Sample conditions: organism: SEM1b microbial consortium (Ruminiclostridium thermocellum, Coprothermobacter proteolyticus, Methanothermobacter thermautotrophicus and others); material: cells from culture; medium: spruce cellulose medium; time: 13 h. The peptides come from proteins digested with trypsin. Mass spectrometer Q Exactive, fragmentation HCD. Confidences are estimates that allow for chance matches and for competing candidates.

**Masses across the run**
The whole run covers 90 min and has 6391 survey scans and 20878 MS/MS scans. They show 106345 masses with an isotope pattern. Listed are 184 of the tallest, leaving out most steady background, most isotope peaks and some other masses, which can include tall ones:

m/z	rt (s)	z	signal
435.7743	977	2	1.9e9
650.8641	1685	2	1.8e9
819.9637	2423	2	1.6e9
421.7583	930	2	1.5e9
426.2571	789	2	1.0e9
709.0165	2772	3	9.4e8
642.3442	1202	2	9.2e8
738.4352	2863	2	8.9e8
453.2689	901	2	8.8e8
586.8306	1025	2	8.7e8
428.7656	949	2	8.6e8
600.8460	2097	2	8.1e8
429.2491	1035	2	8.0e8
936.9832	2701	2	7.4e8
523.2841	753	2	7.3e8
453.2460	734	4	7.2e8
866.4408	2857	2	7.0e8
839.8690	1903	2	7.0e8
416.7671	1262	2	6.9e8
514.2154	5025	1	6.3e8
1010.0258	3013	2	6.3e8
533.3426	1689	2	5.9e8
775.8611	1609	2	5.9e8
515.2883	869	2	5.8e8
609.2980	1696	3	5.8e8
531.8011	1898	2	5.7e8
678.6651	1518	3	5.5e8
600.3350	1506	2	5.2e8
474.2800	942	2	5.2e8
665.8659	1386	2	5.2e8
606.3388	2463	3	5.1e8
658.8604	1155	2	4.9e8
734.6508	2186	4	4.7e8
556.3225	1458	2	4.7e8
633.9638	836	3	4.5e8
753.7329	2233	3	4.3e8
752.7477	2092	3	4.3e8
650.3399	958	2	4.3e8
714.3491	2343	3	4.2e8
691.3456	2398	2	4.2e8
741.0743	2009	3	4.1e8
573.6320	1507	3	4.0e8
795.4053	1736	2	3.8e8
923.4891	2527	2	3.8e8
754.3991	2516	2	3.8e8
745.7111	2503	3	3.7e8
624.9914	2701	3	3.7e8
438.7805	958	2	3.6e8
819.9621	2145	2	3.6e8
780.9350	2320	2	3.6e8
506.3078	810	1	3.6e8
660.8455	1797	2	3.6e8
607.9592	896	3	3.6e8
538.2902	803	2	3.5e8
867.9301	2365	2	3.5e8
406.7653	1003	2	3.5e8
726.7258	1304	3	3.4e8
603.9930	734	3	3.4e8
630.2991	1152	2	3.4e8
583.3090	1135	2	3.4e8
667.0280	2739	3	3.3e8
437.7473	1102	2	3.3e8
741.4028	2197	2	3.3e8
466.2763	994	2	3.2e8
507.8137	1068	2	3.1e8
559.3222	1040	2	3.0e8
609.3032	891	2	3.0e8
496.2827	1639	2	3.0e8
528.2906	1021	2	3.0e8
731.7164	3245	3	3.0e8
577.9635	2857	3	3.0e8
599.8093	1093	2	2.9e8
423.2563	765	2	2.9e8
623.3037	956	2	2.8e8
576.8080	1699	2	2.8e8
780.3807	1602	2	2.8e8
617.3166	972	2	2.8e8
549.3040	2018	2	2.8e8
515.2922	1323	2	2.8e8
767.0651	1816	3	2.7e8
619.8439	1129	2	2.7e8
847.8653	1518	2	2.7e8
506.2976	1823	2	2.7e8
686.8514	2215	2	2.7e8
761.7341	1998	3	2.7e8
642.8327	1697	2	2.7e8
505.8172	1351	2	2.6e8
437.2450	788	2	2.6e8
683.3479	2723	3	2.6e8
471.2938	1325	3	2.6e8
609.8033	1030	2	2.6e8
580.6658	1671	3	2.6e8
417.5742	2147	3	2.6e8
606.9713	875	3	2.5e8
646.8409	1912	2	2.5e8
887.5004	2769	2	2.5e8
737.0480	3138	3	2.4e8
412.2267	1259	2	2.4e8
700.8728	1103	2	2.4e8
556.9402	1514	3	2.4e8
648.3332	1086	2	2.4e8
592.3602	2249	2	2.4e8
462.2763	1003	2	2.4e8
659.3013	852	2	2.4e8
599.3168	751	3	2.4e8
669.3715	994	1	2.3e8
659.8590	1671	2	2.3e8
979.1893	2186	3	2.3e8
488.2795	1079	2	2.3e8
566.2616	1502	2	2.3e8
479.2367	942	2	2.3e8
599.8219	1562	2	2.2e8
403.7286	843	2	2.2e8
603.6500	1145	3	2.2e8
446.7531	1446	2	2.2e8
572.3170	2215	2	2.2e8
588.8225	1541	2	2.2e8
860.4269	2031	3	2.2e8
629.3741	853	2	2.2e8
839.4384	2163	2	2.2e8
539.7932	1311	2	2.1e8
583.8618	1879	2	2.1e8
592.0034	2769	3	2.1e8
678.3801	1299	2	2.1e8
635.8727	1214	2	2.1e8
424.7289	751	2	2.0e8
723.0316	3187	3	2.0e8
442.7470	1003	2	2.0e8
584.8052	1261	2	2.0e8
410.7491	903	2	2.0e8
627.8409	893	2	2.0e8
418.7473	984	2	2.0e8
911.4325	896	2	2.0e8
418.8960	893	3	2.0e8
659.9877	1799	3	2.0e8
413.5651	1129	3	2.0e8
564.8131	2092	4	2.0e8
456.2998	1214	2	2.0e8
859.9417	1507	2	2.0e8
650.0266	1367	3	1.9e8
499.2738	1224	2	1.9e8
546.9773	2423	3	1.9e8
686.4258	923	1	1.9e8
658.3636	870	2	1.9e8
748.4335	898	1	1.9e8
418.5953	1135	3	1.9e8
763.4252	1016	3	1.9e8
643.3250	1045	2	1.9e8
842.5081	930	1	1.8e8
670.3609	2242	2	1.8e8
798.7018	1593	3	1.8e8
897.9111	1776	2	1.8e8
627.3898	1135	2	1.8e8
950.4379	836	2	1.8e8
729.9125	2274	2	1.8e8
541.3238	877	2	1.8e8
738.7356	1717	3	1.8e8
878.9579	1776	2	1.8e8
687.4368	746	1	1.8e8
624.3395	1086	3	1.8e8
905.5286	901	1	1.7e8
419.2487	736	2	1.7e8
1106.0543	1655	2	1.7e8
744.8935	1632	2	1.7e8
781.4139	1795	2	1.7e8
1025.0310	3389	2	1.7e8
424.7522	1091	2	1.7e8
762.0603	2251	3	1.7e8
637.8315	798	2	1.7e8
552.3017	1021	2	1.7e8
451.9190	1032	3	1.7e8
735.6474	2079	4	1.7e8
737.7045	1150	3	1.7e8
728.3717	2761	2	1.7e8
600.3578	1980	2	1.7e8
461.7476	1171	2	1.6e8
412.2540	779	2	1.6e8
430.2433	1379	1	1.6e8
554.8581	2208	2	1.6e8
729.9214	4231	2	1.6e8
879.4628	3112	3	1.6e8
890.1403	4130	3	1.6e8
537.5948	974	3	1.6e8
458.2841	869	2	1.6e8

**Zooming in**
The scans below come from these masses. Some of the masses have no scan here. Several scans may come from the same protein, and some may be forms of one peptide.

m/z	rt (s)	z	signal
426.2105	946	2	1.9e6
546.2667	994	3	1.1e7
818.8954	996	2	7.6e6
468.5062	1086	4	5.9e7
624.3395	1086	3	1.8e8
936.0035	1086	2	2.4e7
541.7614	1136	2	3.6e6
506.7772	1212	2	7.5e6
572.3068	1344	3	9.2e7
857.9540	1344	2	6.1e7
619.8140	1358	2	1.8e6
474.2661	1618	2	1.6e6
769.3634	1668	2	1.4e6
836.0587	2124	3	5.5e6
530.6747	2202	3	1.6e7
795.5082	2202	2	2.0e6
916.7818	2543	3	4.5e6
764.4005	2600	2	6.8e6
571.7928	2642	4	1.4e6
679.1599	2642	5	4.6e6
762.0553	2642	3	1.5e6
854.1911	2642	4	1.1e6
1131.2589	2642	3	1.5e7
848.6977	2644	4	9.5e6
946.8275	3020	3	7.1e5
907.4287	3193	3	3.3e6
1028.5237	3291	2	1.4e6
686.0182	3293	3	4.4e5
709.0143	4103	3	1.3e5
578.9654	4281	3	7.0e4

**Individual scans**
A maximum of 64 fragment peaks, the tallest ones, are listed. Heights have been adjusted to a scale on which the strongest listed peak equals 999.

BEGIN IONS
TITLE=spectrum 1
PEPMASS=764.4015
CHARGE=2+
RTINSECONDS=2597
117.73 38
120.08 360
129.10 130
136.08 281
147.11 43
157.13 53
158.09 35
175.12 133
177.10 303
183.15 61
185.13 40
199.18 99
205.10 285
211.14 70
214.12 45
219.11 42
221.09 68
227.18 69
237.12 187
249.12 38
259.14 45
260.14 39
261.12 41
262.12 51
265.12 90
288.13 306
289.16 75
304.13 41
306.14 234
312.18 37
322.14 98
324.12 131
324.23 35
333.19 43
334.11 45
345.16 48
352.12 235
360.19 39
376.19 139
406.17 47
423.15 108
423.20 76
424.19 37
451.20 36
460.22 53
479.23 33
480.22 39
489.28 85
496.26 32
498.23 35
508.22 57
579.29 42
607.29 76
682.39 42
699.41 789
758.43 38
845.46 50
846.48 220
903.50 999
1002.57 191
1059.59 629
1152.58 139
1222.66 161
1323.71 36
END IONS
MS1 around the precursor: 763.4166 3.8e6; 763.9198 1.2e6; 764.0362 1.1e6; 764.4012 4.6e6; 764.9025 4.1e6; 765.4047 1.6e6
Annotation: {"y1": 175.12, "y3": 289.16, "y4": 376.19, "y5": 489.28, "y7": 699.41, "y8": 846.48, "y9": 903.50, "y10": 1002.57, "y11": 1059.59, "y12": 1222.66, "y13": 1323.71, "b2": 205.10, "b3": 306.14, "y1-NH3": 158.09, "y7-NH3": 682.39, "b3-H2O": 288.13, "b4-H2O": 451.20, "b5-H2O": 508.22, "b6-H2O": 607.29, "a2": 177.10, "internal PI-CO": 183.15, "internal IL-CO": 199.18, "internal PI": 211.14, "internal GVG": 214.12, "internal YG": 221.09, "internal IL": 227.18, "internal TY-CO": 237.12, "internal FT": 249.12, "internal TY": 265.12, "internal TYG-H2O": 304.13, "internal TYG": 322.14, "internal PIL": 324.23, "Imm-F": 120.08, "Imm-Y": 136.08}
Putative peptide: GFTYGVGFPILSGGR
Probability: 99%
Protein: ATP phosphoribosyltransferase regulatory subunit (hisZ, A3DJE9, Acetivibrio thermocellus)

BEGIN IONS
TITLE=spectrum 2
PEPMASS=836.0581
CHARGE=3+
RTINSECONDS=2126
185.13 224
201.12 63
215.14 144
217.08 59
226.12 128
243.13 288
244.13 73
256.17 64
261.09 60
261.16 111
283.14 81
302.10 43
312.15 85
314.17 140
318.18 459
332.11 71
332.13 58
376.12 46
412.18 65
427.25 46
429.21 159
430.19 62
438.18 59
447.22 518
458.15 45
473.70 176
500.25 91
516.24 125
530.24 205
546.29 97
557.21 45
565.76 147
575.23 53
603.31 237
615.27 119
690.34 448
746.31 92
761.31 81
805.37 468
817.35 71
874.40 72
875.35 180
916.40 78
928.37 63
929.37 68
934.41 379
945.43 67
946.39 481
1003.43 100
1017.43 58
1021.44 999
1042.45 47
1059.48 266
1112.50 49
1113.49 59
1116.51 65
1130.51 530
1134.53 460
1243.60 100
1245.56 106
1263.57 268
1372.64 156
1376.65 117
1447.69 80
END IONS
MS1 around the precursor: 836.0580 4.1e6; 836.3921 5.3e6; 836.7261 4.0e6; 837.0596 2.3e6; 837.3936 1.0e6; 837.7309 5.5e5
Annotation: {"y2": 261.16, "y3": 318.18, "y4": 447.22, "y5": 546.29, "y6": 603.31, "y7": 690.34, "y8": 805.37, "y9": 934.41, "y10": 1021.44, "y11": 1134.53, "y12": 1263.57, "y13": 1376.65, "y14": 1447.69, "b5": 500.25, "b6": 615.27, "b7": 746.31, "b8": 875.35, "b8²⁺": 438.18, "b9": 946.39, "b9²⁺": 473.70, "b10": 1059.48, "b10²⁺": 530.24, "b11": 1130.51, "b11²⁺": 565.76, "b12": 1243.60, "b13": 1372.64, "y2-NH3": 244.13, "y4-H2O": 429.21, "y4-NH3": 430.19, "y9-H2O": 916.40, "y10-H2O": 1003.43, "y11-H2O": 1116.51, "y12-H2O": 1245.56, "b9-NH3": 929.37, "b10-NH3": 1042.45, "b11-H2O": 1112.50, "b11-NH3": 1113.49, "internal AL": 185.13, "internal LS": 201.12, "internal LE-CO": 215.14, "internal SE": 217.08, "internal LE": 243.13, "internal ALA": 256.17, "internal ME": 261.09, "internal GED": 302.10, "internal EAL": 314.17, "internal SED": 332.11, "internal MEA": 332.13, "internal EDM": 376.12, "internal LALE": 427.25}
Putative peptide: ANKGEDMEALALELSEDSGVEGNK
Probability: 99%
Protein: PpiC-type peptidyl-prolyl cis-trans isomerase (Cthe_2633, A3DIQ3, Acetivibrio thermocellus)

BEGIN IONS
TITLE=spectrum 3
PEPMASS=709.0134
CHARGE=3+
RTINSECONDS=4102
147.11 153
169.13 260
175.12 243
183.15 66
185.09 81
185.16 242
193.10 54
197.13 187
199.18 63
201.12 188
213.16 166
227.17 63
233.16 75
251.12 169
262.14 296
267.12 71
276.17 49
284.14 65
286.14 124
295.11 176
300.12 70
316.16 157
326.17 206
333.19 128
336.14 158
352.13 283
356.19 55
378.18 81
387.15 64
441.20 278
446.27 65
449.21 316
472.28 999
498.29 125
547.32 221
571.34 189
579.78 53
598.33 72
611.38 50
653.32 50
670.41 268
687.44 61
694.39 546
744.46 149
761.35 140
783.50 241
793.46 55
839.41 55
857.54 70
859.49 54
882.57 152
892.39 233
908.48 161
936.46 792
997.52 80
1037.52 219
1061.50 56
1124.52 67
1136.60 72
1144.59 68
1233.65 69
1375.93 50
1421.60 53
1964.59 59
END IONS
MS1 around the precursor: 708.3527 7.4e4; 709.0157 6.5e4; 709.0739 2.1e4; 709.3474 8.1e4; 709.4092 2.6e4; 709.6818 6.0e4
Annotation: -
Putative peptide: no confident match

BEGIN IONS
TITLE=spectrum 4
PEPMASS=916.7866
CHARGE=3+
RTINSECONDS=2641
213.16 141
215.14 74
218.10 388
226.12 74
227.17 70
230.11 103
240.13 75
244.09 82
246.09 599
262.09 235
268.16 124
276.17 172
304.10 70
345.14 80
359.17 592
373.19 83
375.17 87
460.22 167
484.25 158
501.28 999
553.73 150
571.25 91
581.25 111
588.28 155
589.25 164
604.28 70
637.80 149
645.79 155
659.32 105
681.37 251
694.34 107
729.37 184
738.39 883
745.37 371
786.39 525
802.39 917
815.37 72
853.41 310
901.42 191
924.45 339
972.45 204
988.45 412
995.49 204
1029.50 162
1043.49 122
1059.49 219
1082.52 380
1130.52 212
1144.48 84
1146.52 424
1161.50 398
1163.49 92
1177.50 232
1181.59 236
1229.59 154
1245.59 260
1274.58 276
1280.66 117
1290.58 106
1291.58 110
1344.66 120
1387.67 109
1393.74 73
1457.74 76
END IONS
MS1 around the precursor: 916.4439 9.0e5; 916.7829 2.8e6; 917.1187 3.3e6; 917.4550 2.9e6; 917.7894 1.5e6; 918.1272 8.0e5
Annotation: {"y2": 276.17, "y4": 501.28, "b2": 246.09, "b3": 359.17, "b4": 460.22, "b6": 588.28, "b7": 659.32, "b12": 1161.50, "b13": 1274.58, "b14": 1387.67, "y4-NH3": 484.25, "y6-H2O": 729.37, "y7-H2O": 786.39, "y8-H2O": 901.42, "b6-NH3": 571.25, "b12-NH3": 1144.48, "a2": 218.10, "internal TGA": 230.11, "internal DGA": 244.09, "internal MDG": 304.10, "internal ATDG": 345.14}
Putative peptide: NMITGAAQMDGAILVVAATDGVM(ox)PQTR with an M+1 precursor
Probability: 90%
Protein: Elongation factor Tu (tuf, B5Y989, Coprothermobacter proteolyticus)

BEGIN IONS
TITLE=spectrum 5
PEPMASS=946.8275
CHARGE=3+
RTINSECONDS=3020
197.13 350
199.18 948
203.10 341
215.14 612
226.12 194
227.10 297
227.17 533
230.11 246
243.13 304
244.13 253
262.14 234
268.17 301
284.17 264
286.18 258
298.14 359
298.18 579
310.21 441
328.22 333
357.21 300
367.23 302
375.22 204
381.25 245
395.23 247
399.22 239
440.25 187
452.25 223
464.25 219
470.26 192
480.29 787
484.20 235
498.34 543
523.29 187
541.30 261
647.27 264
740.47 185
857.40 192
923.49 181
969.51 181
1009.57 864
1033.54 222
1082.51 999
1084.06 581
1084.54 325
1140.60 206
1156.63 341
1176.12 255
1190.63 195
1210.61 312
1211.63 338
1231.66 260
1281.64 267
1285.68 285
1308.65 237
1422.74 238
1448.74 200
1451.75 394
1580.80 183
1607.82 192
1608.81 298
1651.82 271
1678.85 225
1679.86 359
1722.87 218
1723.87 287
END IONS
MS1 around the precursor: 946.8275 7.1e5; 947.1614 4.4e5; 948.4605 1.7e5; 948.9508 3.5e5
Annotation: {"y2": 262.14, "y3": 375.22, "y7": 857.40, "y9": 1082.51, "y10": 1210.61, "y11": 1281.64, "y13": 1451.75, "y14": 1580.80, "y15": 1651.82, "y16": 1722.87, "y20²⁺": 1084.06, "y21²⁺": 1140.60, "y22²⁺": 1176.12, "y23²⁺": 1211.63, "b2": 203.10, "y2-H2O": 244.13, "y3-H2O": 357.21, "b3-H2O": 298.18, "b4-H2O": 399.22, "b5-H2O": 470.26, "b6-H2O": 541.30, "internal LTA-H2O": 268.17, "internal LTA": 286.18, "y16+i": 1723.87}
Putative peptide: TTLTAAITQ(deam)TLAAEGLAKPQGYFDIDK
Probability: 90%
Protein: Elongation factor Tu (tuf, B5Y989, Coprothermobacter proteolyticus)

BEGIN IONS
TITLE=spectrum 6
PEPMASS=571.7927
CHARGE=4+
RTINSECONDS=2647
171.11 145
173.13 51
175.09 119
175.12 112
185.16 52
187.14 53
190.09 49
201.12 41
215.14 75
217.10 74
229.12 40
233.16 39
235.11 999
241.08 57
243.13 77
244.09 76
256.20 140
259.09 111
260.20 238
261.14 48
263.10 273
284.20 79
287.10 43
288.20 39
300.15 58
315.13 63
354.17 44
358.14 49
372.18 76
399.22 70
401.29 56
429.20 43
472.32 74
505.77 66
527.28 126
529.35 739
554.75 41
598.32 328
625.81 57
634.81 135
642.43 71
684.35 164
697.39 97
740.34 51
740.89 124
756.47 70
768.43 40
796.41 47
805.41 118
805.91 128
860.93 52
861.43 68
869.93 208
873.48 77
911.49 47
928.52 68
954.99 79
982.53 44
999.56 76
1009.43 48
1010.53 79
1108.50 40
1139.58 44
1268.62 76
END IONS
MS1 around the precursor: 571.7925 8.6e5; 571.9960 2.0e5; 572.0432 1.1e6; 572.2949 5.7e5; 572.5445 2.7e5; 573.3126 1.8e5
Annotation: {"y2": 260.20, "y7": 873.48, "y8": 1010.53, "y8²⁺": 505.77, "y9": 1139.58, "y10": 1268.62, "y10²⁺": 634.81, "y11²⁺": 684.35, "y12²⁺": 740.89, "y13²⁺": 805.41, "y14²⁺": 869.93, "y16²⁺": 954.99, "b2": 263.10, "y10-H2O²⁺": 625.81, "y13-H2O²⁺": 796.41, "y14-H2O²⁺": 860.93, "a2": 235.11, "internal LG": 171.11, "internal VE-CO": 201.12, "internal IE-CO": 215.14, "internal VE": 229.12, "internal EE-H2O": 241.08, "internal IE": 243.13, "internal EE": 259.09, "internal LGI": 284.20, "internal GIE": 300.15, "internal IEE-H2O": 354.17, "internal IEE": 372.18, "internal GIEE": 429.20, "y13²⁺+i": 805.91, "y14-H2O²⁺+i": 861.43}
Putative peptide: DFLGIEELVEEHNIRDDLK
Probability: 99%
Protein: ATP phosphoribosyltransferase regulatory subunit (hisZ, A3DJE9, Acetivibrio thermocellus)

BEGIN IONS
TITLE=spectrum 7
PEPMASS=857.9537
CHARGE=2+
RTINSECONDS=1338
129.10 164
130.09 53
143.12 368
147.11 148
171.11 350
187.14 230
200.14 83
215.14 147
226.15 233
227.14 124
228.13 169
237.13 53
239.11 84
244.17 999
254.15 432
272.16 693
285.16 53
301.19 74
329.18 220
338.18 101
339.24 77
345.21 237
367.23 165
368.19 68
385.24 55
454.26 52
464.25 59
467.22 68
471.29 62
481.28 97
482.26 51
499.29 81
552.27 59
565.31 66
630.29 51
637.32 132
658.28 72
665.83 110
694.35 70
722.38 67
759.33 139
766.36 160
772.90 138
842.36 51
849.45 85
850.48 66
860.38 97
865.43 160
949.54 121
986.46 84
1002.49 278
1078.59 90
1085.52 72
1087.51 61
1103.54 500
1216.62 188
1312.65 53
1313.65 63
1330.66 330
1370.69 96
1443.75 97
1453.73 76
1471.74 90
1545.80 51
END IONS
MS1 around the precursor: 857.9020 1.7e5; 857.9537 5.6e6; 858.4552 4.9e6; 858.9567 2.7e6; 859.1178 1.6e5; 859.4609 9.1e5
Annotation: {"y1": 147.11, "y2": 244.17, "y3": 345.21, "y5": 637.32, "y6": 766.36, "y7": 865.43, "y8": 1002.49, "y9": 1103.54, "y9²⁺": 552.27, "y10": 1216.62, "y11": 1330.66, "y11²⁺": 665.83, "y12": 1443.75, "y12²⁺": 722.38, "y13²⁺": 772.90, "b2": 171.11, "b3": 272.16, "b4": 385.24, "b5": 499.29, "b8": 850.48, "b9": 949.54, "b10": 1078.59, "b12": 1370.69, "b13": 1471.74, "y1-H2O": 129.10, "y1-NH3": 130.09, "y2-H2O": 226.15, "y2-NH3": 227.14, "y9-H2O": 1085.52, "y11-H2O": 1312.65, "y11-NH3": 1313.65, "b3-H2O": 254.15, "b4-H2O": 367.23, "b5-H2O": 481.28, "b5-NH3": 482.26, "b13-H2O": 1453.73, "a2": 143.12, "a5": 471.29, "precursor-NH3²⁺": 849.45, "internal IT-CO": 187.14, "internal IN-CO": 200.14, "internal IT": 215.14, "internal IN": 228.13, "internal HV": 237.13, "internal TH": 239.11, "internal TIN": 329.18, "internal THV": 338.18, "internal THVE": 467.22}
Putative peptide: GITINITHVEYETPK
Probability: 99%
Protein: Elongation factor Tu (tuf, B5Y989, Coprothermobacter proteolyticus)

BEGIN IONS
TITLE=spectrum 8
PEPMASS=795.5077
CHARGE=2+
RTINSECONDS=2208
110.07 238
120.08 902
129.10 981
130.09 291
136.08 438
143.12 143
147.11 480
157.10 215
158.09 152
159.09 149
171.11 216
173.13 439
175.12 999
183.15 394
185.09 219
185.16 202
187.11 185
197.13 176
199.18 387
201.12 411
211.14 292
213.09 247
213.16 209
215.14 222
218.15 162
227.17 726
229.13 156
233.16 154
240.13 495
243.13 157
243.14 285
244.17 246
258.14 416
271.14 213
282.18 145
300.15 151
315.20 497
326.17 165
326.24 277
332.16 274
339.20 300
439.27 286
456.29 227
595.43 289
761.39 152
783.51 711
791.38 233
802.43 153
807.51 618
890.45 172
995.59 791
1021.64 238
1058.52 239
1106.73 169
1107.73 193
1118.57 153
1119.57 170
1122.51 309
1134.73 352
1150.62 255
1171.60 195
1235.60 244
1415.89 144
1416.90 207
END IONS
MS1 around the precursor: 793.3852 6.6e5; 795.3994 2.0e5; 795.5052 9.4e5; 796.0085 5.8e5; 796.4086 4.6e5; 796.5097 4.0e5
Annotation: {"y1": 175.12, "y4": 456.29, "y7": 783.51, "y9": 995.59, "b2": 227.17, "b3": 326.24, "b5": 595.43, "b7": 807.51, "b9": 1021.64, "b13": 1415.89, "y1-NH3": 158.09, "y2-NH3": 229.13, "y4-NH3": 439.27, "a2": 199.18, "internal PIA": 282.18, "internal PDL": 326.17, "b13+i": 1416.90}
Putative peptide: ILVLRPDLTIPIAR
Probability: 99%
Protein: ATP phosphoribosyltransferase regulatory subunit (hisZ, A3DJE9, Acetivibrio thermocellus)

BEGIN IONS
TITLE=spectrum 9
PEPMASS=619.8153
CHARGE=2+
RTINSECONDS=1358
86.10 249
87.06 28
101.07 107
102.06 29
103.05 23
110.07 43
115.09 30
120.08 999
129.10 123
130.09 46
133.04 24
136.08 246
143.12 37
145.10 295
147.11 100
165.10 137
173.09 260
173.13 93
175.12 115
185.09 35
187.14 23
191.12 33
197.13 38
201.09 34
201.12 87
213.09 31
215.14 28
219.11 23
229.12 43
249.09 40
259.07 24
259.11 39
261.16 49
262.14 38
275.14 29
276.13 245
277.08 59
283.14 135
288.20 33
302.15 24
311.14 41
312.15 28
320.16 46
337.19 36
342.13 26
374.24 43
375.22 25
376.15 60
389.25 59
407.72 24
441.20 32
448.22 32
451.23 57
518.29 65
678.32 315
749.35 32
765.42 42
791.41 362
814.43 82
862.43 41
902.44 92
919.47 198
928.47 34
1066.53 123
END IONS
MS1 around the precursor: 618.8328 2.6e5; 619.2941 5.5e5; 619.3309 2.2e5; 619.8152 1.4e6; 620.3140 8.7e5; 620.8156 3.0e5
Annotation: {"y1": 175.12, "y2": 288.20, "y3": 389.25, "y4": 518.29, "y5": 678.32, "y6": 791.41, "y7": 919.47, "y8": 1066.53, "b2": 173.09, "b3": 320.16, "b4": 448.22, "y7-NH3": 902.44, "y7-H2O²⁺": 451.23, "b3-H2O": 302.15, "a2": 145.10, "internal TL-CO": 187.14, "internal AF-CO": 191.12, "internal TL-H2O": 197.13, "internal TL": 215.14, "internal AF": 219.11, "internal FQ": 276.13, "Imm-L/I": 86.10, "Imm-Q": 101.07, "Imm-E": 102.06, "Imm-F": 120.08, "Imm-C(cam)": 133.04}
Putative peptide: TAFQIC(cam)ETLR
Probability: 99%
Protein: ATP phosphoribosyltransferase regulatory subunit (hisZ, A3DJE9, Acetivibrio thermocellus)
Likely co-fragmented peptide: FYNPDEVIGGK (2+, m/z 619.81): y1 147.11, y3 261.16, b2 311.14, y4 374.24, y8 814.43, y9 928.47

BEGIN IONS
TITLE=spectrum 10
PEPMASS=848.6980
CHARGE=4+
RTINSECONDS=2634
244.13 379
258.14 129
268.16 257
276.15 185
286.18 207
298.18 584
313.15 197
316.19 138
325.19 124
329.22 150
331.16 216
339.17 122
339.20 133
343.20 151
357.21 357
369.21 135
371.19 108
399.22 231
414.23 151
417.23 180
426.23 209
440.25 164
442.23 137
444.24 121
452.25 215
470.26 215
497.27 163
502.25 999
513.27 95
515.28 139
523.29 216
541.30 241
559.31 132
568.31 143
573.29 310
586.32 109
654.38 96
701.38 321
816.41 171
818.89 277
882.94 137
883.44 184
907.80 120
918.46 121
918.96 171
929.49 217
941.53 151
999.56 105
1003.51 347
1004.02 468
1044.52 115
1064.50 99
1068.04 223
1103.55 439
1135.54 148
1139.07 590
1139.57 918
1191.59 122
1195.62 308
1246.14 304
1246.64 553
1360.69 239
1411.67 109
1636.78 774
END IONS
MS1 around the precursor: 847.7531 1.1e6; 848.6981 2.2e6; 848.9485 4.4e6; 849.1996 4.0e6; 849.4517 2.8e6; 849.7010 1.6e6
Annotation: {"y2": 276.15, "y4": 502.25, "y5": 573.29, "y6": 701.38, "y7": 816.41, "y8": 929.49, "y9": 1044.52, "y10": 1191.59, "y12": 1411.67, "y14": 1636.78, "y14²⁺": 818.89, "y15²⁺": 882.94, "y16²⁺": 918.46, "y18²⁺": 1003.51, "y19²⁺": 1068.04, "y20²⁺": 1103.55, "y21²⁺": 1139.07, "y22²⁺": 1195.62, "y23²⁺": 1246.14, "y25²⁺": 1360.69, "b3": 316.19, "b4": 417.23, "b6": 559.31, "y2-H2O": 258.14, "b3-H2O": 298.18, "b4-H2O": 399.22, "b5-H2O": 470.26, "b6-H2O": 541.30, "b7-H2O": 654.38, "internal DK": 244.13, "internal LTA-H2O": 268.16, "internal LTA": 286.18, "internal TQT-H2O": 313.15, "internal ITQ-H2O": 325.19, "internal TQT": 331.16, "internal ITQ": 343.20, "internal IDK": 357.21, "internal AEGL": 371.19, "internal AITQ": 414.23, "internal KAPE": 426.23, "internal ITQT": 444.24, "y15²⁺+i": 883.44, "y16²⁺+i": 918.96, "y18²⁺+i": 1004.02, "y21²⁺+i": 1139.57, "y23²⁺+i": 1246.64}
Putative peptide: TTLTAAITQTLAAEGLAKPQGYFDIDKAPEEK
Probability: 99%
Protein: Elongation factor Tu (tuf, B5Y989, Coprothermobacter proteolyticus)

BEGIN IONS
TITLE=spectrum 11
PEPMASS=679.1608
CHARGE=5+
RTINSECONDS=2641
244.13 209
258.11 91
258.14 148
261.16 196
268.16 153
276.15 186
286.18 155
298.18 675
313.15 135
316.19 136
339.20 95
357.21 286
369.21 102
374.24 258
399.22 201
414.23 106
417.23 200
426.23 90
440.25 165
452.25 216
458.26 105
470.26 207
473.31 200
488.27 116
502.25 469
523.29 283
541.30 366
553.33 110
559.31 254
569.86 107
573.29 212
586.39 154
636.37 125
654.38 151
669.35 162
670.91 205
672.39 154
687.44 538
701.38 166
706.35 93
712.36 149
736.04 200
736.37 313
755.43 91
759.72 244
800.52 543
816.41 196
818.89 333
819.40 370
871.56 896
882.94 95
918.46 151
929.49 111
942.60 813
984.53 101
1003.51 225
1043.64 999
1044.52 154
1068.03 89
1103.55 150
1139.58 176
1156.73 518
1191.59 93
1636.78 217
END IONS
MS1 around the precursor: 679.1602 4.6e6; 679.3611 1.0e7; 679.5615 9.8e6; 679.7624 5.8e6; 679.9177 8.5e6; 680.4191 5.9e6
Same neutral mass as scan 10, in a different charge state and at about the same time. Recurring here: scan 10's y10, y14, y14²⁺, y15²⁺, y16²⁺, y18²⁺, y19²⁺ and y20²⁺.
Annotation: {"y2": 276.15, "y4": 502.25, "y5": 573.29, "y6": 701.38, "y7": 816.41, "y8": 929.49, "y9": 1044.52, "y10": 1191.59, "y14": 1636.78, "y14²⁺": 818.89, "y15²⁺": 882.94, "y16²⁺": 918.46, "y18²⁺": 1003.51, "y18³⁺": 669.35, "y19²⁺": 1068.03, "y19³⁺": 712.36, "y20²⁺": 1103.55, "y20³⁺": 736.04, "y21³⁺": 759.72, "b3": 316.19, "b4": 417.23, "b5": 488.27, "b6": 559.31, "b7": 672.39, "y2-H2O": 258.14, "b3-H2O": 298.18, "b4-H2O": 399.22, "b5-H2O": 470.26, "b6-H2O": 541.30, "b7-H2O": 654.38, "b8-H2O": 755.43, "b10-H2O": 984.53, "internal DK": 244.13, "internal AEG": 258.11, "internal LTA-H2O": 268.16, "internal LTA": 286.18, "internal IDK": 357.21, "internal AITQ": 414.23, "internal KAPE": 426.23, "y20³⁺+i": 736.37, "y14²⁺+i": 819.40}
Putative peptide: TTLTAAITQTLAAEGLAKPQGYFDIDKAPEEK
Probability: 99%
Protein: Elongation factor Tu (tuf, B5Y989, Coprothermobacter proteolyticus)

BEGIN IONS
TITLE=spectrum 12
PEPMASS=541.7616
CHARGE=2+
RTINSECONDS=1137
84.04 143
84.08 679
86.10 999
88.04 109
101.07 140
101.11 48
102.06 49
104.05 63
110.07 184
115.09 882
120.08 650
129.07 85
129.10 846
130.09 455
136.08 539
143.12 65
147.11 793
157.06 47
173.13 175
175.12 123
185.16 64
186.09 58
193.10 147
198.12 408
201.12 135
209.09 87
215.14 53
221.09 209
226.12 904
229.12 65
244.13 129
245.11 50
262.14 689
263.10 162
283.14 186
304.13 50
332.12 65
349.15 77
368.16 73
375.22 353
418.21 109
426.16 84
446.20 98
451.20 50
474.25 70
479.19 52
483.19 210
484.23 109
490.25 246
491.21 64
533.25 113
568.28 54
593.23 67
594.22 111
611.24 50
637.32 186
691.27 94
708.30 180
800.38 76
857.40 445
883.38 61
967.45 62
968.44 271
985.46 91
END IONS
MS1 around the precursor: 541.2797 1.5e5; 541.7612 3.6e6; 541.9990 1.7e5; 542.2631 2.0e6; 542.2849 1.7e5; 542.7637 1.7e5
Against scan 5, the neutral mass is about 1755.95 Da lighter. Shared peaks include that scan's y2, y3 and y7.
Annotation: {"y1": 147.11, "y2": 262.14, "y3": 375.22, "y4": 490.25, "y5": 637.32, "y6": 800.38, "y7": 857.40, "y8": 985.46, "b2": 226.12, "b3": 283.14, "b4": 446.20, "b6": 708.30, "y1-H2O": 129.10, "y1-NH3": 130.09, "y2-H2O": 244.13, "y2-NH3": 245.11, "y8-H2O": 967.45, "y8-NH3": 968.44, "y8-H2O²⁺": 484.23, "b2-NH3": 209.09, "b6-NH3": 691.27, "a2": 198.12, "a4": 418.21, "precursor-NH3²⁺": 533.25, "internal QG": 186.09, "internal GY-CO": 193.10, "internal DI-CO": 201.12, "internal GY": 221.09, "internal DI": 229.12, "internal FD": 263.10, "internal QGY": 349.15, "internal GYF": 368.16, "internal YFD": 426.16, "internal GYFD": 483.19, "internal FDID": 491.21, "Imm-Q-NH3": 84.04, "Imm-K-NH3": 84.08, "Imm-L/I": 86.10, "Imm-D": 88.04, "Imm-Q": 101.07, "Imm-K": 101.11, "Imm-F": 120.08, "Imm-Y": 136.08}
Putative peptide: PQGYFDIDK
Probability: 99%
Protein: Elongation factor Tu (tuf, B5Y989, Coprothermobacter proteolyticus)

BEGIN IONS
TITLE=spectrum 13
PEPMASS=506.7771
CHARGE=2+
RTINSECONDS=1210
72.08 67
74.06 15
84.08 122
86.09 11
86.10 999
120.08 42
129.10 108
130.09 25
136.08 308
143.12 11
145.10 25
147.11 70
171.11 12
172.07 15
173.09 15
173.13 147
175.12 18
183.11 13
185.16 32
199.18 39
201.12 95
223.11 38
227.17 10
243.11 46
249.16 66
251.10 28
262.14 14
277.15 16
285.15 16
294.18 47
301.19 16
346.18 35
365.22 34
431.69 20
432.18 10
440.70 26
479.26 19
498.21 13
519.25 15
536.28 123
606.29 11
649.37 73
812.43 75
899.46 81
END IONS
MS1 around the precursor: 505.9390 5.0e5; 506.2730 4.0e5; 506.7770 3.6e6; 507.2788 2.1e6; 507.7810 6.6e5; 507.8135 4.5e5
Annotation: {"y1": 147.11, "y2": 294.18, "y3": 365.22, "y4": 479.26, "y5": 536.28, "y6": 649.37, "y7": 812.43, "y8": 899.46, "b2": 201.12, "y1-H2O": 129.10, "y1-NH3": 130.09, "y2-NH3": 277.15, "y5-NH3": 519.25, "b2-H2O": 183.11, "b3-H2O": 346.18, "a2": 173.13, "internal IG-CO": 143.12, "internal IG": 171.11, "internal GN": 172.07, "internal SY-CO": 223.11, "internal GNA": 243.11, "internal SY": 251.10, "internal IGN": 285.15, "Imm-K-NH3": 84.08, "Imm-L/I": 86.10, "Imm-F": 120.08, "Imm-Y": 136.08}
Putative peptide: ISYIGNAFK
Probability: 99%
Protein: ATP phosphoribosyltransferase regulatory subunit (hisZ, A3DJE9, Acetivibrio thermocellus)

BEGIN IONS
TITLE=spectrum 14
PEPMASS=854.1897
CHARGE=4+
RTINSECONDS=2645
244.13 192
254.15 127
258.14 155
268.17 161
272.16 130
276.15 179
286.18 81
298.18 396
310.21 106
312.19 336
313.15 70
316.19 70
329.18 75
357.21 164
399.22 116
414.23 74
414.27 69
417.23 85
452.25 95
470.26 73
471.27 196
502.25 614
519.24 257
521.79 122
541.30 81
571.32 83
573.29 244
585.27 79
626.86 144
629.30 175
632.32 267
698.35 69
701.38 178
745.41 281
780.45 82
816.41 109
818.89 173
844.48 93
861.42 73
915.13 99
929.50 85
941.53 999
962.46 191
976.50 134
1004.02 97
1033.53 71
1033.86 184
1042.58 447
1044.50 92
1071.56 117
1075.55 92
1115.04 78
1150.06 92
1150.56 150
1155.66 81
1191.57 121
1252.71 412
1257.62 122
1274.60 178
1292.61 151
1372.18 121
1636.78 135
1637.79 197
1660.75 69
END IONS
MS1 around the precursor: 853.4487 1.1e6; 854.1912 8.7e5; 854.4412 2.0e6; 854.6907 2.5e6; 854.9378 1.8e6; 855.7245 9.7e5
Annotation: {"y2": 276.15, "y4": 502.25, "y5": 573.29, "y6": 701.38, "y7": 816.41, "y8": 929.50, "y14": 1636.78, "y14²⁺": 818.89, "y21²⁺": 1150.06, "y29³⁺": 1033.53, "b3": 316.19, "b4": 417.23, "y2-H2O": 258.14, "b3-H2O": 298.18, "b4-H2O": 399.22, "b5-H2O": 470.26, "b6-H2O": 541.30, "internal TAA": 244.13, "internal LTA-H2O": 268.17, "internal LTA": 286.18, "internal IDK": 357.21, "internal AITQ": 414.23, "y29³⁺+i": 1033.86, "y21²⁺+i": 1150.56, "y14+i": 1637.79}
Putative peptide: TTLTAAITQTLAAEGLAKPQGYFDIDKAPEEK with a sodium ion in place of a proton (+21.982 Da) (unlocalised)
Probability: 40%
Protein: Elongation factor Tu (tuf, B5Y989, Coprothermobacter proteolyticus), if the peptide is right

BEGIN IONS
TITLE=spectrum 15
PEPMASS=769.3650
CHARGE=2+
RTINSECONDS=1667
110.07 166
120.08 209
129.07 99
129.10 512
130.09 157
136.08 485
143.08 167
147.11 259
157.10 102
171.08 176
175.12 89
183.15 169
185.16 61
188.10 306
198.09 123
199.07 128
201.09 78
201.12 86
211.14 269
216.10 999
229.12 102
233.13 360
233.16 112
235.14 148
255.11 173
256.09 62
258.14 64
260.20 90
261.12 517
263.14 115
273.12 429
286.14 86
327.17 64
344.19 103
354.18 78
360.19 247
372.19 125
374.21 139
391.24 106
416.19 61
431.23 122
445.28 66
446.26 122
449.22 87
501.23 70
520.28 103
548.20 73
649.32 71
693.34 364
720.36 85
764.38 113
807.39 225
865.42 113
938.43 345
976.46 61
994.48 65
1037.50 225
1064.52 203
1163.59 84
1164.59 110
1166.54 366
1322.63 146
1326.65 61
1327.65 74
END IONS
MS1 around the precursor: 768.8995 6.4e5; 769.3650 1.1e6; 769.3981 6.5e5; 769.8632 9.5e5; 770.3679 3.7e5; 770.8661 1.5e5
Annotation: {"y1": 147.11, "y2": 260.20, "y3": 391.24, "y4": 520.28, "y5": 649.32, "y6": 720.36, "y7": 807.39, "y8": 938.43, "y9": 1037.50, "y10": 1166.54, "y12": 1322.63, "b2": 216.10, "b3": 273.12, "b4": 372.19, "b5": 501.23, "y1-H2O": 129.10, "y1-NH3": 130.09, "y3-NH3": 374.21, "b2-H2O": 198.09, "b2-NH3": 199.07, "b3-H2O": 255.11, "b3-NH3": 256.09, "b4-H2O": 354.18, "a2": 188.10, "a4": 344.19, "internal GV": 157.10, "internal AE": 201.09, "internal VE-CO": 201.12, "internal VE": 229.12, "internal TGV": 258.14, "internal GVE": 286.14}
Putative peptide: NTGVEVMSAEEMLK
Probability: 99%
Protein: PpiC-type peptidyl-prolyl cis-trans isomerase (Cthe_2633, A3DIQ3, Acetivibrio thermocellus)
Likely co-fragmented peptide: IPYVAQTAPFGNMK (2+, m/z 768.90): b2 211.14, y4 449.22, y6 693.34, y7 764.38, y8 865.42, y10 1064.52, y11 1163.59, y12 1326.65

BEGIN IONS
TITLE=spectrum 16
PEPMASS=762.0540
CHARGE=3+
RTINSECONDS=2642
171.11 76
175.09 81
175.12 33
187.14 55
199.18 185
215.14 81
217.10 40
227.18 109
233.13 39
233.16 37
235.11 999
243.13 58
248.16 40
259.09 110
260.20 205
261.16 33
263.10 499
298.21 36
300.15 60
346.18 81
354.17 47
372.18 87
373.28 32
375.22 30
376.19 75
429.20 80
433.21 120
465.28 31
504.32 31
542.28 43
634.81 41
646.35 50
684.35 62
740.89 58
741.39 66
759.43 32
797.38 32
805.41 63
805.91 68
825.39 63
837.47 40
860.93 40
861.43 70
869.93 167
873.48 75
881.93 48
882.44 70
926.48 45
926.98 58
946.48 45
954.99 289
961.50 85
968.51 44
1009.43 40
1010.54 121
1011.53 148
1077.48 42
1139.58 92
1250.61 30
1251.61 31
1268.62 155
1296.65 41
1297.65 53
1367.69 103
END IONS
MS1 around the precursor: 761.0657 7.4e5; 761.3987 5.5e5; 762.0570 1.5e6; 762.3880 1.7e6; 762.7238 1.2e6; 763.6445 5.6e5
The same neutral mass as scan 6, at another charge and at about the same time. Recurring here: that scan's y9, y10, y10²⁺, y11²⁺, y12²⁺, y13²⁺, y14²⁺ and y16²⁺.
Annotation: {"y2": 260.20, "y3": 375.22, "y5": 646.35, "y6": 759.43, "y7": 873.48, "y8": 1010.54, "y9": 1139.58, "y10": 1268.62, "y10²⁺": 634.81, "y11": 1367.69, "y11²⁺": 684.35, "y12²⁺": 740.89, "y13²⁺": 805.41, "y14²⁺": 869.93, "y15²⁺": 926.48, "y16²⁺": 954.99, "y17²⁺": 1011.53, "b2": 263.10, "b3": 376.19, "b4": 433.21, "y10-H2O": 1250.61, "y14-H2O²⁺": 860.93, "a2": 235.11, "internal LG": 171.11, "internal IE-CO": 215.14, "internal FL-CO": 233.16, "internal IE": 243.13, "internal EE": 259.09, "internal FL": 261.16, "internal GIE": 300.15, "internal IEE-H2O": 354.17, "internal IEE": 372.18, "internal GIEE": 429.20, "y12²⁺+i": 741.39, "y13²⁺+i": 805.91, "y14-H2O²⁺+i": 861.43, "y15²⁺+i": 926.98, "y10-H2O+i": 1251.61}
Putative peptide: DFLGIEELVEEHNIRDDLK
Probability: 99%
Protein: ATP phosphoribosyltransferase regulatory subunit (hisZ, A3DJE9, Acetivibrio thermocellus)
Likely co-fragmented peptide: LLAEQMSELFITK (2+, m/z 761.91): b2 227.18, y2 248.16, b3 298.21, y7 837.47, y8 968.51, y11 1296.65

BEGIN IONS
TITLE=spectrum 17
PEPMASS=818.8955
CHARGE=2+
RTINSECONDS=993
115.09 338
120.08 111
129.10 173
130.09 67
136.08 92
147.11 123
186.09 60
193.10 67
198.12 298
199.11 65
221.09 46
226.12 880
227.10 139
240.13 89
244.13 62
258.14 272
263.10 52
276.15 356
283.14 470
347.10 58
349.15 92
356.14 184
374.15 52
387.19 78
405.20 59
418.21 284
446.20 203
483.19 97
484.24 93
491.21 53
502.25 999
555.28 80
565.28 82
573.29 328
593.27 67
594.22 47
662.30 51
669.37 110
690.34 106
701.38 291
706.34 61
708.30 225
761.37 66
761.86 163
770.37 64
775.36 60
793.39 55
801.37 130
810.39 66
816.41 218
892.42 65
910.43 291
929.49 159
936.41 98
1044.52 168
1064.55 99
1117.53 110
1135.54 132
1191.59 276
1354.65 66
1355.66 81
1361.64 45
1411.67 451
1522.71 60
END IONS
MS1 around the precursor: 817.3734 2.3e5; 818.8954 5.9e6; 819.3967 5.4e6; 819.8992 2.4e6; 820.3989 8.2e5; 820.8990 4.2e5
Relative to scan 12, this peptide measures about 554.27 Da heavier. Shared peaks include that scan's b2, b3, b4, b6 and y1. Shifted by that mass: that scan's y2 to 816.41 (y7 here), y3 to 929.49 (y8 here), y4 to 1044.52 (y9 here), y5 to 1191.59 (y10 here), y6 to 1354.65 (y11 here).
Annotation: {"y1": 147.11, "y2": 276.15, "y3": 405.20, "y4": 502.25, "y5": 573.29, "y6": 701.38, "y7": 816.41, "y8": 929.49, "y9": 1044.52, "y10": 1191.59, "y11": 1354.65, "y12": 1411.67, "y12²⁺": 706.34, "y13²⁺": 770.37, "b2": 226.12, "b3": 283.14, "b4": 446.20, "b5": 593.27, "b6": 708.30, "b8": 936.41, "b10": 1135.54, "b12": 1361.64, "y1-H2O": 129.10, "y1-NH3": 130.09, "y2-H2O": 258.14, "y3-H2O": 387.19, "y4-H2O": 484.24, "y5-H2O": 555.28, "y13-NH3": 1522.71, "y13-H2O²⁺": 761.37, "y13-NH3²⁺": 761.86, "b10-H2O": 1117.53, "a2": 198.12, "a4": 418.21, "a5": 565.28, "precursor-NH3²⁺": 810.39, "internal QG": 186.09, "internal GY-CO": 193.10, "internal PE-CO": 199.11, "internal GY": 221.09, "internal PE": 227.10, "internal DK": 244.13, "internal FD": 263.10, "internal QGY": 349.15, "internal PEE": 356.14, "internal GYFD": 483.19, "internal FDID": 491.21, "Imm-F": 120.08, "Imm-Y": 136.08, "y11+i": 1355.66}
Putative peptide: PQGYFDIDKAPEEK
Probability: 99%
Protein: Elongation factor Tu (tuf, B5Y989, Coprothermobacter proteolyticus)

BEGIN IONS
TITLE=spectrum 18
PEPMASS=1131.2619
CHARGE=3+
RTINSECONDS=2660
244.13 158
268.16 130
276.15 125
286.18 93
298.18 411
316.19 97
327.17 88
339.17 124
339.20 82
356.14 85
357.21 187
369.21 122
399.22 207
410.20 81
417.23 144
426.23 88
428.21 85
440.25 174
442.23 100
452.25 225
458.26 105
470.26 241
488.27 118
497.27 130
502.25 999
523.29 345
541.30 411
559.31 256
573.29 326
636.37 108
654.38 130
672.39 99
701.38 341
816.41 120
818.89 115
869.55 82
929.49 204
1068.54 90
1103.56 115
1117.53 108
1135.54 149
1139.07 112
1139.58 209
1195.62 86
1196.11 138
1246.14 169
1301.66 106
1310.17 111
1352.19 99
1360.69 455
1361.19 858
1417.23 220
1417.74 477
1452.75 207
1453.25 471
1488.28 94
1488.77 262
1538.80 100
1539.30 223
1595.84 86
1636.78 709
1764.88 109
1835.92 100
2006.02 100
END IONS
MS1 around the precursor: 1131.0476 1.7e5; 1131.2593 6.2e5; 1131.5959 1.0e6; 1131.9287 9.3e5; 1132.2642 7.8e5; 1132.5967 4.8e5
The same neutral mass as scan 10, at another charge and at about the same time. Recurring here: scan 10's y8, y14, y14²⁺, y20²⁺, y21²⁺, y22²⁺, y23²⁺ and y25²⁺.
Annotation: {"y2": 276.15, "y4": 502.25, "y5": 573.29, "y6": 701.38, "y7": 816.41, "y8": 929.49, "y14": 1636.78, "y14²⁺": 818.89, "y15": 1764.88, "y16": 1835.92, "y18": 2006.02, "y20²⁺": 1103.56, "y21²⁺": 1139.07, "y22²⁺": 1195.62, "y23²⁺": 1246.14, "y24²⁺": 1310.17, "y25²⁺": 1360.69, "y26²⁺": 1417.23, "y27²⁺": 1452.75, "y28²⁺": 1488.28, "y29²⁺": 1538.80, "b3": 316.19, "b4": 417.23, "b5": 488.27, "b6": 559.31, "b7": 672.39, "y24-NH3²⁺": 1301.66, "y25-NH3²⁺": 1352.19, "b3-H2O": 298.18, "b4-H2O": 399.22, "b5-H2O": 470.26, "b6-H2O": 541.30, "b7-H2O": 654.38, "internal DK": 244.13, "internal LTA-H2O": 268.16, "internal LTA": 286.18, "internal PEE": 356.14, "internal IDK": 357.21, "internal KAPE": 426.23, "y21²⁺+i": 1139.58, "y22²⁺+i": 1196.11, "y25²⁺+i": 1361.19, "y26²⁺+i": 1417.74, "y27²⁺+i": 1453.25, "y28²⁺+i": 1488.77, "y29²⁺+i": 1539.30}
Putative peptide: TTLTAAITQTLAAEGLAKPQGYFDIDKAPEEK
Probability: 99%
Protein: Elongation factor Tu (tuf, B5Y989, Coprothermobacter proteolyticus)

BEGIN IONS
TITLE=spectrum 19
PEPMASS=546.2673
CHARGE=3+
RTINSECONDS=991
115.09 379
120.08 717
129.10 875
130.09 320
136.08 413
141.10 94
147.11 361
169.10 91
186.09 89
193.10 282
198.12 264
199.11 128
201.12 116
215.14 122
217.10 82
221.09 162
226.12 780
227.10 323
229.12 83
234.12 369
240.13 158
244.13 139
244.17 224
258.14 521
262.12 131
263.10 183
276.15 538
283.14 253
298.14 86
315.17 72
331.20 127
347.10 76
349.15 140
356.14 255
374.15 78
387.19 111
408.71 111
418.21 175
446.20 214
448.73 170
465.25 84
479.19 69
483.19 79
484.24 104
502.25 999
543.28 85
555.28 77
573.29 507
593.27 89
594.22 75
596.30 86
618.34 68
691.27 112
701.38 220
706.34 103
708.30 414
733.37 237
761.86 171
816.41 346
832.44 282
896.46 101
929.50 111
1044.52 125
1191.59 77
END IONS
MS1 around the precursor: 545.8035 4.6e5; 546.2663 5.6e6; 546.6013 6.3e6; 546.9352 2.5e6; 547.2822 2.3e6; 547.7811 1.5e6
Same neutral mass as scan 17, at another charge and at about the same time. Recurring here: that scan's y4, y5, y6, y7, y8, y9, y10 and y12²⁺.
Annotation: {"y1": 147.11, "y2": 276.15, "y4": 502.25, "y5": 573.29, "y6": 701.38, "y7": 816.41, "y7²⁺": 408.71, "y8": 929.50, "y8²⁺": 465.25, "y9": 1044.52, "y10": 1191.59, "y10²⁺": 596.30, "y12²⁺": 706.34, "b2": 226.12, "b3": 283.14, "b4": 446.20, "b5": 593.27, "b6": 708.30, "y1-H2O": 129.10, "y1-NH3": 130.09, "y2-H2O": 258.14, "y3-H2O": 387.19, "y4-H2O": 484.24, "y5-H2O": 555.28, "y13-NH3²⁺": 761.86, "b6-NH3": 691.27, "a2": 198.12, "a4": 418.21, "internal AP-CO": 141.10, "internal AP": 169.10, "internal QG": 186.09, "internal GY-CO": 193.10, "internal PE-CO": 199.11, "internal DI-CO": 201.12, "internal GY": 221.09, "internal PE": 227.10, "internal DI": 229.12, "internal DK": 244.13, "internal FD": 263.10, "internal APE": 298.14, "internal DKA": 315.17, "internal QGY": 349.15, "internal PEE": 356.14, "internal GYFD": 483.19, "Imm-F": 120.08, "Imm-Y": 136.08}
Putative peptide: PQGYFDIDKAPEEK
Probability: 99%
Protein: Elongation factor Tu (tuf, B5Y989, Coprothermobacter proteolyticus)

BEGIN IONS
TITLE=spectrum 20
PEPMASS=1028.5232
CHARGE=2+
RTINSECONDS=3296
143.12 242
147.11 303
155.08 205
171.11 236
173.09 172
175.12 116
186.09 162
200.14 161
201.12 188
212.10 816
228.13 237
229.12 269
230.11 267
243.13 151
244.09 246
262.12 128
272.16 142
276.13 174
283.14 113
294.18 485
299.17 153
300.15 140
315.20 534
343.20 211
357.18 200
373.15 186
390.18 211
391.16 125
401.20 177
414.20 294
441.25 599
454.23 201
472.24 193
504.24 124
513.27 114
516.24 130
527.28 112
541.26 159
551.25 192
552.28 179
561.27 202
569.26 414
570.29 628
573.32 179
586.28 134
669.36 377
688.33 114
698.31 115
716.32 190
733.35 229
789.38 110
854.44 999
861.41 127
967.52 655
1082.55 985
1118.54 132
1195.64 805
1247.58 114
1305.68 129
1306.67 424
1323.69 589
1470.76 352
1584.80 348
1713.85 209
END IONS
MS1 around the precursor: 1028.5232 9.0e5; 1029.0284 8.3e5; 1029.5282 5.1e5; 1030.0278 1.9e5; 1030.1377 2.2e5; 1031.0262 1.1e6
Annotation: {"y1": 147.11, "y2": 294.18, "y3": 441.25, "y4": 570.29, "y5": 669.36, "y7": 854.44, "y8": 967.52, "y9": 1082.55, "y10": 1195.64, "y11": 1323.69, "y12": 1470.76, "y13": 1584.80, "y14": 1713.85, "b2": 173.09, "b3": 230.11, "b4": 343.20, "b5": 472.24, "b6": 586.28, "b7": 733.35, "b8": 861.41, "y4-H2O": 552.28, "y11-H2O": 1305.68, "y11-NH3": 1306.67, "b2-H2O": 155.08, "b3-H2O": 212.10, "b5-H2O": 454.23, "b6-NH3": 569.26, "b7-NH3": 716.32, "a4": 315.20, "internal GL-CO": 143.12, "internal GL": 171.11, "internal GQ": 186.09, "internal QV-CO": 200.14, "internal ID-CO": 201.12, "internal QV": 228.13, "internal ID": 229.12, "internal LE": 243.13, "internal EN": 244.09, "internal NF": 262.12, "internal TGL": 272.16, "internal FQ": 276.13, "internal IGQ": 299.17, "internal GLE": 300.15, "internal LEN": 357.18, "internal ENF-H2O": 373.15, "internal NFQ": 390.18, "internal ENF": 391.16, "internal TGLE": 401.20, "internal GLEN": 414.20, "internal LENF": 504.24}
Putative peptide: ATGLENFQIDIGQVEFFK
Probability: 99%
Protein: ATP phosphoribosyltransferase regulatory subunit (hisZ, A3DJE9, Acetivibrio thermocellus)

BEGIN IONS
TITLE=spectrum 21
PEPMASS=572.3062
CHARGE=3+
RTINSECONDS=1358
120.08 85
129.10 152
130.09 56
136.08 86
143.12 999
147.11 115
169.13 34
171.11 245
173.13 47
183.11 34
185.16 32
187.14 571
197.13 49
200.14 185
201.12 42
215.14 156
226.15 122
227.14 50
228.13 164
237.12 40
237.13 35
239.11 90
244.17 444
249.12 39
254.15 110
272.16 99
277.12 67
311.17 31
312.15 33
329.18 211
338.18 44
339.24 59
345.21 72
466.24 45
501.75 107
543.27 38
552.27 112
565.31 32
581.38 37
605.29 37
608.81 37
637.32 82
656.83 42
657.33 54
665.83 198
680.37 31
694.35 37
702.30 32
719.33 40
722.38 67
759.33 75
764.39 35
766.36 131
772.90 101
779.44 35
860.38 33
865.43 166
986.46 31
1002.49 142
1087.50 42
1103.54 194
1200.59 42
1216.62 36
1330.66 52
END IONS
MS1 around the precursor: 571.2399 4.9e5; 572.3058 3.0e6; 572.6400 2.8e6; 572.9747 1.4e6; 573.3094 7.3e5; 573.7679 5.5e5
Same neutral mass as scan 7, in a different charge state and at about the same time. Recurring here: scan 7's y8, y9, y9²⁺, y10, y11, y11²⁺, y12²⁺ and y13²⁺.
Annotation: {"y1": 147.11, "y2": 244.17, "y3": 345.21, "y5": 637.32, "y6": 766.36, "y7": 865.43, "y8": 1002.49, "y8²⁺": 501.75, "y9": 1103.54, "y9²⁺": 552.27, "y10": 1216.62, "y10²⁺": 608.81, "y11": 1330.66, "y11²⁺": 665.83, "y12²⁺": 722.38, "y13²⁺": 772.90, "b2": 171.11, "b3": 272.16, "y1-H2O": 129.10, "y1-NH3": 130.09, "y2-H2O": 226.15, "y2-NH3": 227.14, "y9-H2O²⁺": 543.27, "y11-H2O²⁺": 656.83, "y11-NH3²⁺": 657.33, "y13-NH3²⁺": 764.39, "b3-H2O": 254.15, "a2": 143.12, "internal IT-CO": 187.14, "internal IT-H2O": 197.13, "internal IN-CO": 200.14, "internal IT": 215.14, "internal IN": 228.13, "internal HV": 237.13, "internal TH": 239.11, "internal TIN-H2O": 311.17, "internal TIN": 329.18, "internal THV": 338.18, "internal NITH": 466.24, "Imm-Y": 136.08}
Putative peptide: GITINITHVEYETPK
Probability: 99%
Protein: Elongation factor Tu (tuf, B5Y989, Coprothermobacter proteolyticus)

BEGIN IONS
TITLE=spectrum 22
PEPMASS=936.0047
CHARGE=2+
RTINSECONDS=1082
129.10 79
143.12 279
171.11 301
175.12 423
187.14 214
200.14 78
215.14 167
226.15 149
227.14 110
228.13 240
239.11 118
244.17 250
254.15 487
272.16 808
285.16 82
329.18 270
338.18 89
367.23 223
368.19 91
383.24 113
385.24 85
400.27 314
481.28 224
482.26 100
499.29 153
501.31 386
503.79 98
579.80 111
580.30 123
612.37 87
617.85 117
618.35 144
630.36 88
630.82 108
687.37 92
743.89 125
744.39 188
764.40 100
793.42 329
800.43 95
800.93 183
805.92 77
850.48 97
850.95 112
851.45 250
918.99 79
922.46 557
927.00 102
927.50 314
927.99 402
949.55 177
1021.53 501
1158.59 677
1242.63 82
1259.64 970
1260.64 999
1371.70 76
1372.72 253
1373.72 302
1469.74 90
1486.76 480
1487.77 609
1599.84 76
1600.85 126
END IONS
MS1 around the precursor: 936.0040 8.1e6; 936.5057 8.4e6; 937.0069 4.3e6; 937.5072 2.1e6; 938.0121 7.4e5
Compared with scan 21, this peptide measures about 156.10 Da heavier. The peaks in common include scan 21's b2 and b3. Moved by the same mass: that scan's y2 to 400.27 (y3 here), y3 to 501.31 (y4 here), y5 to 793.42 (y6 here), y6 to 922.46 (y7 here), y7 to 1021.53 (y8 here).
Annotation: {"y1": 175.12, "y3": 400.27, "y4": 501.31, "y6": 793.42, "y7": 922.46, "y8": 1021.53, "y9": 1158.59, "y9²⁺": 579.80, "y10": 1259.64, "y11": 1372.72, "y12": 1486.76, "y12²⁺": 743.89, "y13": 1599.84, "y13²⁺": 800.43, "y14²⁺": 850.95, "b2": 171.11, "b3": 272.16, "b4": 385.24, "b5": 499.29, "b6": 612.37, "b8": 850.48, "b9": 949.55, "y3-NH3": 383.24, "y12-NH3": 1469.74, "b3-H2O": 254.15, "b4-H2O": 367.23, "b5-H2O": 481.28, "b5-NH3": 482.26, "a2": 143.12, "a3": 244.17, "precursor-H2O²⁺": 927.00, "precursor-NH3²⁺": 927.50, "internal IT-CO": 187.14, "internal IN-CO": 200.14, "internal IT": 215.14, "internal PK": 226.15, "internal IN": 228.13, "internal TH": 239.11, "internal TIN": 329.18, "internal THV": 338.18, "y9²⁺+i": 580.30, "y12²⁺+i": 744.39, "y13²⁺+i": 800.93, "precursor-NH3²⁺+i": 927.99, "y10+i": 1260.64, "y11+i": 1373.72, "y12+i": 1487.77, "y13+i": 1600.85}
Putative peptide: GITINITHVEYETPKR
Probability: 99%
Protein: Elongation factor Tu (tuf, B5Y989, Coprothermobacter proteolyticus)

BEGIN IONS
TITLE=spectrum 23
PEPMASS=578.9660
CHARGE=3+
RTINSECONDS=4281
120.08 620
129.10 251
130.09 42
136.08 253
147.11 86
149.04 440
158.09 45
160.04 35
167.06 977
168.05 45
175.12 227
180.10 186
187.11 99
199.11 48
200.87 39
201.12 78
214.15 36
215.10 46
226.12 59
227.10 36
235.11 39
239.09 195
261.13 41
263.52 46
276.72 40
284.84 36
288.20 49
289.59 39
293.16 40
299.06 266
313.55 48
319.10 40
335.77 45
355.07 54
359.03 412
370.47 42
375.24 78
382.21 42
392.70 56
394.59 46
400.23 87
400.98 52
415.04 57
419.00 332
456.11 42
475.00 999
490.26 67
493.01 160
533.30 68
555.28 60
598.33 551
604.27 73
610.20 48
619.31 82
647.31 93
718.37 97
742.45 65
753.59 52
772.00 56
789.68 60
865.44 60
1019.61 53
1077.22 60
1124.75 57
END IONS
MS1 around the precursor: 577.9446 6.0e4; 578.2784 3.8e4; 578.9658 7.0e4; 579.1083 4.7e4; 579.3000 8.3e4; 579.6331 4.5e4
Annotation: -
Putative peptide: not identified

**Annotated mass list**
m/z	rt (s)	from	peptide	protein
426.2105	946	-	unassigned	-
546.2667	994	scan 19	PQGYFDIDKAPEEK	tuf
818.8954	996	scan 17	PQGYFDIDKAPEEK	tuf
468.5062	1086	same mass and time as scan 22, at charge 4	GITINITHVEYETPKR	tuf
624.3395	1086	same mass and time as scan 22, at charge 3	GITINITHVEYETPKR	tuf
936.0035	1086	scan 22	GITINITHVEYETPKR	tuf
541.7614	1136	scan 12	PQGYFDIDK	tuf
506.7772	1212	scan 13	ISYIGNAFK	hisZ
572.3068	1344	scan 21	GITINITHVEYETPK	tuf
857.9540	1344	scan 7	GITINITHVEYETPK	tuf
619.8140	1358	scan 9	TAFQIC(cam)ETLR	hisZ
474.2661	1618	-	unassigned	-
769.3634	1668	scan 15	NTGVEVMSAEEMLK	PpiC-type peptidyl-prolyl cis-trans isomerase (A3DIQ3)
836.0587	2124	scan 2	ANKGEDMEALALELSEDSGVEGNK	PpiC-type peptidyl-prolyl cis-trans isomerase (A3DIQ3)
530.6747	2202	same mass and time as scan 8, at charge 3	ILVLRPDLTIPIAR	hisZ
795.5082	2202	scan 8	ILVLRPDLTIPIAR	hisZ
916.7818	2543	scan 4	NMITGAAQMDGAILVVAATDGVM(ox)PQTR with an M+1 precursor	tuf
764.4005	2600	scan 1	GFTYGVGFPILSGGR	hisZ
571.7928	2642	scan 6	DFLGIEELVEEHNIRDDLK	hisZ
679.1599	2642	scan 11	TTLTAAITQTLAAEGLAKPQGYFDIDKAPEEK	tuf
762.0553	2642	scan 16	DFLGIEELVEEHNIRDDLK	hisZ
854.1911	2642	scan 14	TTLTAAITQTLAAEGLAKPQGYFDIDKAPEEK with a sodium ion in place of a proton (+21.982 Da) (unlocalised) (only a guess)	tuf, if the peptide is right
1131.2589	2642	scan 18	TTLTAAITQTLAAEGLAKPQGYFDIDKAPEEK	tuf
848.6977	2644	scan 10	TTLTAAITQTLAAEGLAKPQGYFDIDKAPEEK	tuf
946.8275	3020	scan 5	TTLTAAITQ(deam)TLAAEGLAKPQGYFDIDK	tuf
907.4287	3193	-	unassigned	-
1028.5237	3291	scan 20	ATGLENFQIDIGQVEFFK	hisZ
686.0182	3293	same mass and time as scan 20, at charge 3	ATGLENFQIDIGQVEFFK	hisZ
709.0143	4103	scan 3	unassigned	-
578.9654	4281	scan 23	unassigned	-

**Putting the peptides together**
- Scans 1, 6, 8, 9, 13, 16 and 20: 6 peptides of ATP phosphoribosyltransferase regulatory subunit (hisZ, A3DJE9, Acetivibrio thermocellus). These scans cover residues 75-88, 103-111, 152-169, 193-211, 282-296 and 349-358 of its 418 residues.
- Scans 2 and 15: 2 peptides of PpiC-type peptidyl-prolyl cis-trans isomerase (Cthe_2633, A3DIQ3, Acetivibrio thermocellus). These scans cover residues 146-159 and 248-271 of its 364 residues.
- Scans 4, 5, 7, 10, 11, 12, 17, 18, 19, 21 and 22: 7 peptides of Elongation factor Tu (tuf, B5Y989, Coprothermobacter proteolyticus). These scans cover residues 26-57, 60-75 and 91-117 of its 405 residues. Scan 14 may belong here too.